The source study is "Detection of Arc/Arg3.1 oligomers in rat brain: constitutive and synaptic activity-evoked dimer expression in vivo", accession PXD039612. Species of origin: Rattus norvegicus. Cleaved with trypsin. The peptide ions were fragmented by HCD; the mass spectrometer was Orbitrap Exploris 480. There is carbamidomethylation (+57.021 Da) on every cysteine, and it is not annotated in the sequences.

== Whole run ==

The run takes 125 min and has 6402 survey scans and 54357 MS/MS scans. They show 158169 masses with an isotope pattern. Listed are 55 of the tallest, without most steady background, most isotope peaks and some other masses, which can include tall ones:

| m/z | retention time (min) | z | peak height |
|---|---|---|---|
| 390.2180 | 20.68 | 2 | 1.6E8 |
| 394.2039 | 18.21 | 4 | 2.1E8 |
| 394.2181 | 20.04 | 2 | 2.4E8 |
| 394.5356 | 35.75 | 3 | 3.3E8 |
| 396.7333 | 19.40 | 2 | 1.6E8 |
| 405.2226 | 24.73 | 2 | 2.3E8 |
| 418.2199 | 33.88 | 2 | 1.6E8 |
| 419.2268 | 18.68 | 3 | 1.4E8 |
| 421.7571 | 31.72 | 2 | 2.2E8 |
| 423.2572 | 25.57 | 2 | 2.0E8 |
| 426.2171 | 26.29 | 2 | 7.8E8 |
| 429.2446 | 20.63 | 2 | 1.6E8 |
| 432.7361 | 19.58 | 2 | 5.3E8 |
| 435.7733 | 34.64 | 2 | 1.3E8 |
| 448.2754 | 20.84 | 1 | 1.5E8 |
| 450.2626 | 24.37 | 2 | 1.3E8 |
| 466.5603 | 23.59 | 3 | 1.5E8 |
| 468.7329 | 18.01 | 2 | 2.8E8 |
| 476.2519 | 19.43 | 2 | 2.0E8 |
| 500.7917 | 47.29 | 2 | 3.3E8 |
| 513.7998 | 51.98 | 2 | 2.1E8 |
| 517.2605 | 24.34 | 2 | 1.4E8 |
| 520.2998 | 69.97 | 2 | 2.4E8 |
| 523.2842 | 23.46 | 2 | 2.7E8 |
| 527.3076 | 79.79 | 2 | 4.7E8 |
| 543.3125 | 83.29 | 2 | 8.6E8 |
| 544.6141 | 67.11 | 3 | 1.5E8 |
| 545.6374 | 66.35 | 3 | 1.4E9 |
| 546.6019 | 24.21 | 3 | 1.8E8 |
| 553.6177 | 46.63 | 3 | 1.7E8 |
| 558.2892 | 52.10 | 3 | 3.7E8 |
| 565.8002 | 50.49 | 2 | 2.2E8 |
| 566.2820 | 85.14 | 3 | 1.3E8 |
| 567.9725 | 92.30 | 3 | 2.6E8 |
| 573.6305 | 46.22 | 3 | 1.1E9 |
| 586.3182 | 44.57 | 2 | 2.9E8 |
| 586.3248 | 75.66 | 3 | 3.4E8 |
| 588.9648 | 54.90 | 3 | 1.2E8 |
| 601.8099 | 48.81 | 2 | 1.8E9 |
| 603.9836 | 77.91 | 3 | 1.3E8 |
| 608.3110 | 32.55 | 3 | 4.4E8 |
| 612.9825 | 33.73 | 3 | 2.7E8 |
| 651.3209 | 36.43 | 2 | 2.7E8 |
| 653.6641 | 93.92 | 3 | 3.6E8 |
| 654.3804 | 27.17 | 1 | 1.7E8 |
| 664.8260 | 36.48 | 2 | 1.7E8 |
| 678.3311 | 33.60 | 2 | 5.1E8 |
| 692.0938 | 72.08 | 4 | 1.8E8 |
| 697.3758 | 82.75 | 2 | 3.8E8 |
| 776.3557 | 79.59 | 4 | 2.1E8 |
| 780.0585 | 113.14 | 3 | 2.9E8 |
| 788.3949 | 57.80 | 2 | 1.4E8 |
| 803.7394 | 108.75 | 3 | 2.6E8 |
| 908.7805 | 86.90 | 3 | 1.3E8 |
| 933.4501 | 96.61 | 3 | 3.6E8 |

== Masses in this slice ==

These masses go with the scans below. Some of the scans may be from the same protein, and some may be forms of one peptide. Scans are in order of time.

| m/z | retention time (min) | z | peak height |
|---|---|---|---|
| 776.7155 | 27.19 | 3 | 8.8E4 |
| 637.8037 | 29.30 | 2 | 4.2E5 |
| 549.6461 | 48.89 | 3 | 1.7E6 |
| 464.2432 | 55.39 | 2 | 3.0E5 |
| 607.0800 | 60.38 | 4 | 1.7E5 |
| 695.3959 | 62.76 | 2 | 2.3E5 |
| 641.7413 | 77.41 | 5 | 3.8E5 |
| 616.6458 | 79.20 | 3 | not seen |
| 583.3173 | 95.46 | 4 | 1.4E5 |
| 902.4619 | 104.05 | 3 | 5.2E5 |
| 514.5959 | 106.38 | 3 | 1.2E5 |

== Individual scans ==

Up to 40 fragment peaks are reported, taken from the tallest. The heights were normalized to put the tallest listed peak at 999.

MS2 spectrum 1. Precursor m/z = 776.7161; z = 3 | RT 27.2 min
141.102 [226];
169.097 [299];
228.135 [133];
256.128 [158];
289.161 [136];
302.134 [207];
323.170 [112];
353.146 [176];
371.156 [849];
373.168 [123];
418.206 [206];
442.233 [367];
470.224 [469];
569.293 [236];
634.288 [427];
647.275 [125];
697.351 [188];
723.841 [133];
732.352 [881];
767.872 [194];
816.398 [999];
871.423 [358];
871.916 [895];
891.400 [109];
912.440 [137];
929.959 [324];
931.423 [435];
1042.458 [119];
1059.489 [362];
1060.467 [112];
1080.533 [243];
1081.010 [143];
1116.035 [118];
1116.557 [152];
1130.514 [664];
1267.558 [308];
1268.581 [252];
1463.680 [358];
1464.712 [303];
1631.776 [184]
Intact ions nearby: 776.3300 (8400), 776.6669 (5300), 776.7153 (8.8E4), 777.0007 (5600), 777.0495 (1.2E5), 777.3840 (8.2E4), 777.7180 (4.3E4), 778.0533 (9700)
Sequence: PASDVVQPAPVHAQGQVNDENR, confident
Fragment ions: 141.102 [a2]; 169.097 [b2]; 228.135 [a3]; 256.128 [b3]; 289.161 [y2]; 302.134 [int(SDV)]; 353.146 [b4-H2O]; 371.156 [b4]; 373.168 [int(ASDV)]; 418.206 [y3]; 442.233 [a5]; 470.224 [b5]; 569.293 [b6]; 634.288 [y11 2+]; 647.275 [y5]; 697.351 [b7]; 723.841 [y13-NH3 2+]; 732.352 [y13 2+]; 767.872 [y14 2+]; 816.398 [y15 2+]; 871.423 [y16-H2O 2+]; 871.916 [y16-NH3 2+]; 929.959 [y17 2+]; 931.423 [y8]; 1042.458 [y9-NH3]; 1059.489 [y9]; 1080.533 [y20 2+]; 1116.035 [y21 2+]; 1130.514 [y10]; 1267.558 [y11]; 1463.680 [y13]; 1631.776 [y15]

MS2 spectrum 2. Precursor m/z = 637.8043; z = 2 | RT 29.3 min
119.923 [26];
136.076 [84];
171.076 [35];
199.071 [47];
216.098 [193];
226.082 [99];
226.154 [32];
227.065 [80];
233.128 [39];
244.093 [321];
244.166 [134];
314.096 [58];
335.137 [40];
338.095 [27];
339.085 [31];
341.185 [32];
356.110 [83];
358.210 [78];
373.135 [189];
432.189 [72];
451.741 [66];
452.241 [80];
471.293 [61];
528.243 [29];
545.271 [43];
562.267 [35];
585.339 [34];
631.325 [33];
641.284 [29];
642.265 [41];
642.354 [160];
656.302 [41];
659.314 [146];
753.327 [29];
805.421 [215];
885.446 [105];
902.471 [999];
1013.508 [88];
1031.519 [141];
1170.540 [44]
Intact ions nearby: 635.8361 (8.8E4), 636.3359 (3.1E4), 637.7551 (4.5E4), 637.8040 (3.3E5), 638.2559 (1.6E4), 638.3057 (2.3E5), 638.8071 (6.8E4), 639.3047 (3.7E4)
Sequence: NEEPYGNLNPK, confident
Fragment ions: 136.076 [immonium Y]; 216.098 [a2]; 226.082 [b2-H2O]; 226.154 [y2-H2O]; 227.065 [b2-NH3]; 244.093 [b2]; 244.166 [y2]; 335.137 [int(YGN)]; 341.185 [y3-NH3]; 356.110 [b3-NH3]; 358.210 [y3]; 373.135 [b3]; 432.189 [int(PYGN)]; 451.741 [y8 2+]; 471.293 [y4]; 545.271 [int(PYGNL)]; 585.339 [y5]; 642.354 [y6]; 659.314 [int(PYGNLN)]; 805.421 [y7]; 885.446 [y8-NH3]; 902.471 [y8]; 1013.508 [y9-H2O]; 1031.519 [y9]

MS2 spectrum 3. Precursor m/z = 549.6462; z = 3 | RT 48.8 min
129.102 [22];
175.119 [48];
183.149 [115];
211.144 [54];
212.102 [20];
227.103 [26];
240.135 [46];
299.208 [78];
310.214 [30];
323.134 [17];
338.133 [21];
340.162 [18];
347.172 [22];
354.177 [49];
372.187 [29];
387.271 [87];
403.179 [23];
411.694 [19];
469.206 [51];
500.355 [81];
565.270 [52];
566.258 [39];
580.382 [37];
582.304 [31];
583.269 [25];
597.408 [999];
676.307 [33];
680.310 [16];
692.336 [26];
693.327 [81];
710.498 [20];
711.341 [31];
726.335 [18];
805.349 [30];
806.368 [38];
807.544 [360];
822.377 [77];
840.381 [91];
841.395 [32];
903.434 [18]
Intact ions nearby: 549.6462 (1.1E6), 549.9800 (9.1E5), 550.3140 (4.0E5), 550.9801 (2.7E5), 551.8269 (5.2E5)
Sequence: EKNPNQEPIPIVLR, confident
Fragment ions: 175.119 [y1]; 183.149 [int(PI-CO)]; 211.144 [int(PI)]; 212.102 [int(NP)]; 227.103 [int(EP)]; 240.135 [b2-H2O]; 299.208 [y5 2+]; 310.214 [int(PIV)]; 340.162 [int(PNQ)]; 347.172 [b6-H2O 2+]; 354.177 [b3-H2O]; 372.187 [b3]; 387.271 [y3]; 411.694 [b7-H2O 2+]; 469.206 [int(PNQE)]; 500.355 [y4]; 565.270 [b5-H2O]; 566.258 [b5-NH3]; 580.382 [y5-NH3]; 597.408 [y5]; 693.327 [b6-H2O]; 710.498 [y6]; 711.341 [b6]; 807.544 [y7]; 822.377 [b7-H2O]; 840.381 [b7]

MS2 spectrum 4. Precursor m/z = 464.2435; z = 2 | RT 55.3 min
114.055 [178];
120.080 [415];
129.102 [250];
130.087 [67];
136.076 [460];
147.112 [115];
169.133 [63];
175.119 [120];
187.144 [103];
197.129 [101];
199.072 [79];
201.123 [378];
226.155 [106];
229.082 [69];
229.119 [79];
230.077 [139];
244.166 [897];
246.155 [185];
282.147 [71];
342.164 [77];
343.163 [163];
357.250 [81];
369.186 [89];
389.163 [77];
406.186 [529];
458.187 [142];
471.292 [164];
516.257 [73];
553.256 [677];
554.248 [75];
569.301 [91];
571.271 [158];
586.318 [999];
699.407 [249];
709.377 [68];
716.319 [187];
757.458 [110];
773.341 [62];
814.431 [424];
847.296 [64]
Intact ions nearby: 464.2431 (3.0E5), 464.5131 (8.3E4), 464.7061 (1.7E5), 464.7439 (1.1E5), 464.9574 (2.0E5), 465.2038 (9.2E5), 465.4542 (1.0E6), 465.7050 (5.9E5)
Sequence: [+42.0106]-ADIDNLPK, confident
Fragment ions: 114.055 [b1]; 129.102 [y1-H2O]; 130.087 [y1-NH3]; 147.112 [y1]; 201.123 [int(DI-CO)]; 226.155 [y2-H2O]; 229.082 [b2]; 229.119 [int(DI)]; 230.077 [int(DN)]; 244.166 [y2]; 342.164 [b3]; 343.163 [int(IDN)]; 357.250 [y3]; 458.187 [int(DIDN)]; 471.292 [y4]; 586.318 [y5]; 699.407 [y6]; 814.431 [y7]

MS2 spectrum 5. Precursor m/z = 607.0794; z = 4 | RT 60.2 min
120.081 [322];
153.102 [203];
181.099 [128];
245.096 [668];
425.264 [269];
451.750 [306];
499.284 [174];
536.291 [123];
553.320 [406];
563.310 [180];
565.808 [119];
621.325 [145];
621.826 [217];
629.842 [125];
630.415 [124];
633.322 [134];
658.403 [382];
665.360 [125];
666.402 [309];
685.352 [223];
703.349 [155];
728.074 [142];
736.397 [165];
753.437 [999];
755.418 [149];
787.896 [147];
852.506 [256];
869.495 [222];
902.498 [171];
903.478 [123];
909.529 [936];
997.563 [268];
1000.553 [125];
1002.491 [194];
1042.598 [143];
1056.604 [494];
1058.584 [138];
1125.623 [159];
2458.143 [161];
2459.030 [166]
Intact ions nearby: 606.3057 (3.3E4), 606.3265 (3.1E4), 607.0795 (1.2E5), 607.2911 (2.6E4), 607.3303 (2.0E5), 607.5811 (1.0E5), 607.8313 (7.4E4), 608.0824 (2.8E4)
Sequence: PM[+15.9949]PPRPPLPNQQFGVSLQHLR, confident
Fragment ions: 120.081 [immonium F]; 181.099 [b2-CH4SO]; 245.096 [b2]; 425.264 [y3]; 451.750 [b8 2+]; 536.291 [y4-NH3]; 553.320 [y4]; 621.325 [b11 2+]; 621.826 [b11 2+ iso1]; 658.403 [int(PPRPPL)]; 666.402 [y5]; 685.352 [b12 2+]; 736.397 [y6-NH3]; 753.437 [y6]; 852.506 [y7]; 902.498 [b8]; 909.529 [y8]; 1042.598 [y18 2+]; 1056.604 [y9]

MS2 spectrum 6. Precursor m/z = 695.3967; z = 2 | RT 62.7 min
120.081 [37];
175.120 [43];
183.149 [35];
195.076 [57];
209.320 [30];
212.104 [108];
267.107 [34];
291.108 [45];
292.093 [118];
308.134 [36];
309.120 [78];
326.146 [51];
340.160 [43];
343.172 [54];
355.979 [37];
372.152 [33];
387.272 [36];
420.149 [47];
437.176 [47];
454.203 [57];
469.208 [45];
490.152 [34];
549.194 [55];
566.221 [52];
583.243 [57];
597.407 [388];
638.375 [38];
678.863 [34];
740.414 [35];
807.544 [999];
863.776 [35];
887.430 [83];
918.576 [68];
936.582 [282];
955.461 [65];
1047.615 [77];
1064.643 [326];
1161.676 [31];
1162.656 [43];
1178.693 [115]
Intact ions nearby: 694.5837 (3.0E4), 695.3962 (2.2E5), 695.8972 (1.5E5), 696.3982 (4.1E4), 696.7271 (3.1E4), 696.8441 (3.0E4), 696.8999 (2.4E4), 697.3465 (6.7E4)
Compared with scan 3, this peptide measures about 257.14 Da lighter. Recurring here: that scan's y1, y3, y5 and y7. Moved by the same mass: that scan's b6 to 454.203 (b4 here), b7 to 583.243 (b5 here).
Sequence: NPNQEPIPIVLR, confident
Fragment ions: 175.120 [y1]; 195.076 [b2-NH3]; 212.104 [b2]; 308.134 [b3-H2O]; 309.120 [b3-NH3]; 326.146 [b3]; 340.160 [int(PNQ)]; 372.152 [int(NQE)]; 387.272 [y3]; 437.176 [b4-NH3]; 454.203 [b4]; 566.221 [b5-NH3]; 583.243 [b5]; 597.407 [y5]; 638.375 [y11 2+]; 807.544 [y7]; 918.576 [y8-H2O]; 936.582 [y8]; 1047.615 [y9-NH3]; 1064.643 [y9]; 1161.676 [y10-NH3]; 1178.693 [y10]

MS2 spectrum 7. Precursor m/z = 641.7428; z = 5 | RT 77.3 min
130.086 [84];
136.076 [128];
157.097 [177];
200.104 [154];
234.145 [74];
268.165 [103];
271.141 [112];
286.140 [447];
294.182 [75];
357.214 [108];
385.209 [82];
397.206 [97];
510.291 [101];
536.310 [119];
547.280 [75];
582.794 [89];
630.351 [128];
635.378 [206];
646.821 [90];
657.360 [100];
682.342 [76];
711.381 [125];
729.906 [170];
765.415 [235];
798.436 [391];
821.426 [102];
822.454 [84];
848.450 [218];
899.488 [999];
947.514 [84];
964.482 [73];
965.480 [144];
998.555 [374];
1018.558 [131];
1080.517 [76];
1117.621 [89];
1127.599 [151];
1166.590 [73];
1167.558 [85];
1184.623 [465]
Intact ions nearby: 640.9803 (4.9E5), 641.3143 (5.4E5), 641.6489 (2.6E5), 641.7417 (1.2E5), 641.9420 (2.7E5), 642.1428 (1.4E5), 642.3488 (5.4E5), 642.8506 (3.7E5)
Sequence: GAAAQGQTHTVAAQAQALAAQAAVAVHAVQTHR, probable
Fragment ions: 200.104 [b3]; 271.141 [b4]; 547.280 [b12 2+]; 582.794 [b13 2+]; 630.351 [y12 2+]; 646.821 [b14 2+]; 682.342 [b15 2+]; 711.381 [y6]; 729.906 [y14 2+]; 765.415 [y15 2+]; 848.450 [y7]; 947.514 [y8]; 964.482 [b21-H2O 2+]; 1018.558 [y9]; 1117.621 [y10]

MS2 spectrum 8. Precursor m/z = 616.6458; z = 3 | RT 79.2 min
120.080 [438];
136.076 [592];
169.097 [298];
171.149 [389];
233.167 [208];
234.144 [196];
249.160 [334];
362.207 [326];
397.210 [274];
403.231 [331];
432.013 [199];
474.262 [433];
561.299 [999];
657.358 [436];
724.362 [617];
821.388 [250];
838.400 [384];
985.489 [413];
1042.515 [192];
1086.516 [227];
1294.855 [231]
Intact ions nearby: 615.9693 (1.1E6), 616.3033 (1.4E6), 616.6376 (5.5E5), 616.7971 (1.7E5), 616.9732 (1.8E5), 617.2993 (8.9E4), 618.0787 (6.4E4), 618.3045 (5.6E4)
Sequence: VVYLASETFNYSAIDR, confident
Fragment ions: 120.080 [immonium F]; 136.076 [immonium Y]; 171.149 [a2]; 362.207 [b3]; 403.231 [y3]; 474.262 [y4]; 561.299 [y5]; 724.362 [y6]; 821.388 [y7-NH3]; 838.400 [y7]; 985.489 [y8]; 1086.516 [y9]

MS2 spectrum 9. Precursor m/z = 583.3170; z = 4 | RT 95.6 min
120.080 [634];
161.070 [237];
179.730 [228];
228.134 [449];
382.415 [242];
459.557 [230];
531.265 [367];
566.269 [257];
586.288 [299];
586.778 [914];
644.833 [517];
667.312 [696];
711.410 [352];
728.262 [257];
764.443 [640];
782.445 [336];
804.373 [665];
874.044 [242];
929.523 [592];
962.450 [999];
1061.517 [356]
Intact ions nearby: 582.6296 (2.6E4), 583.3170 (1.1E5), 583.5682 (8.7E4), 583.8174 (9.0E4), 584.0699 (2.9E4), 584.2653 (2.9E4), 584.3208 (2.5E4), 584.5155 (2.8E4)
Sequence: VLHFLTAFLVQVSAHSYQNR, probable
Fragment ions: 120.080 [immonium F]; 228.134 [int(VQ)]; 531.265 [y9 2+]; 586.288 [y10-H2O 2+]; 586.778 [y10-NH3 2+]; 644.833 [y11 2+]; 667.312 [y5]; 711.410 [b6]; 764.443 [b7-H2O]; 782.445 [b7]; 804.373 [y6]; 929.523 [b8]; 962.450 [y8]; 1061.517 [y9]

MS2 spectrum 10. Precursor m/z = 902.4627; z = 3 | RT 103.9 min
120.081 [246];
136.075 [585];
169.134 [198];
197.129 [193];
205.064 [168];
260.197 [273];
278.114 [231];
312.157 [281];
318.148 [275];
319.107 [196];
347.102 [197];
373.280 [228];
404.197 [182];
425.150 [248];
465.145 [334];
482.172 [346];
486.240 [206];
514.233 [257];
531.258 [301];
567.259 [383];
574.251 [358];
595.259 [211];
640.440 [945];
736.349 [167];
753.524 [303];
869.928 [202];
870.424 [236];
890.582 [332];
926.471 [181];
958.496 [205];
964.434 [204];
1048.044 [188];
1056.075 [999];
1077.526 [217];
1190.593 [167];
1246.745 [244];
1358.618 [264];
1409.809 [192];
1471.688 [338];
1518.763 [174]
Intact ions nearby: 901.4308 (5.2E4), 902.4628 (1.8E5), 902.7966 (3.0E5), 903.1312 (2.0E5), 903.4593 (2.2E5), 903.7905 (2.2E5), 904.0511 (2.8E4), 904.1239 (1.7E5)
Sequence: YNM[+15.9949]GLPVDFDQYNELHLPAVILK, confident
Fragment ions: 120.081 [immonium F]; 136.075 [immonium Y]; 169.134 [int(PV-CO)]; 197.129 [int(PV)]; 205.064 [int(M[+15.9949]G)]; 260.197 [y2]; 278.114 [b2]; 312.157 [int(PVD)]; 318.148 [int(M[+15.9949]GL)]; 319.107 [int(NM[+15.9949]G)]; 373.280 [y3]; 425.150 [b3]; 465.145 [b4-NH3]; 482.172 [b4]; 531.258 [b5-CH4SO]; 567.259 [a5]; 574.251 [int(PVDFD)]; 595.259 [b5]; 640.440 [y6]; 753.524 [y7]; 890.582 [y8]; 1056.075 [y18 2+]; 1246.745 [y11]; 1409.809 [y12]

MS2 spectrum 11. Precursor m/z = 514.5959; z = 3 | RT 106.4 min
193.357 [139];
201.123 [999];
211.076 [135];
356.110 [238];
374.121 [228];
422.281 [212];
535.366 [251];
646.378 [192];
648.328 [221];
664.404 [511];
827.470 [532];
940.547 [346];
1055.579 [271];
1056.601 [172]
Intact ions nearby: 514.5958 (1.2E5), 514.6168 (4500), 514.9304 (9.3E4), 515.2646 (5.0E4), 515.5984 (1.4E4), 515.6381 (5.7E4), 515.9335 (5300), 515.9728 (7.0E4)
Sequence: DLEEDLYELFKK, confident
Fragment ions: 201.123 [a2]; 356.110 [int(EED-H2O)]; 374.121 [int(EED)]; 422.281 [y3]; 535.366 [y4]; 648.328 [y10-H2O 2+]; 664.404 [y5]; 827.470 [y6]; 940.547 [y7]; 1055.579 [y8]

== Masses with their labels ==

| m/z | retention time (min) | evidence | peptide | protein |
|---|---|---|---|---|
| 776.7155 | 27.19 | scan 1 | PASDVVQPAPVHAQGQVNDENR | Lsm14b |
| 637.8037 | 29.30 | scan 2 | NEEPYGNLNPK | Pi4k2a |
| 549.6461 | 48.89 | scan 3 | EKNPNQEPIPIVLR | Arhgap1 |
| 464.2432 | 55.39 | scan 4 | [+42.0106]-ADIDNLPK | Nap1l1 |
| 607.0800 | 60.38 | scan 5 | PM[+15.9949]PPRPPLPNQQFGVSLQHLR | Arhgap1 |
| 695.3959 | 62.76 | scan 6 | NPNQEPIPIVLR | Arhgap1 |
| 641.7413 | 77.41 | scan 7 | GAAAQGQTHTVAAQAQALAAQAAVAVHAVQTHR | Pi4k2a |
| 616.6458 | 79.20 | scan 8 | VVYLASETFNYSAIDR | Pi4k2a |
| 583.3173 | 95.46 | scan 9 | VLHFLTAFLVQVSAHSYQNR | Arhgap1 |
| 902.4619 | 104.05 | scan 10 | YNM[+15.9949]GLPVDFDQYNELHLPAVILK | Arhgap1 |
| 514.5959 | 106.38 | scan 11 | DLEEDLYELFKK | Pi4k2a |

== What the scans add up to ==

- Scans 2, 7, 8 and 11: 4 peptides of Phosphatidylinositol 4-kinase type 2-alpha (Pi4k2a, Q99M64). These scans cover residues 66-98, 154-164, 212-227 and 395-406 of its 478 residues.
- Scans 3, 5, 6, 9 and 10: 5 peptides of Rho GTPase activating protein 1 (Arhgap1, A0A0G2JYR5). These scans cover residues 326-360, 393-415 and 463-482 of its 535 residues.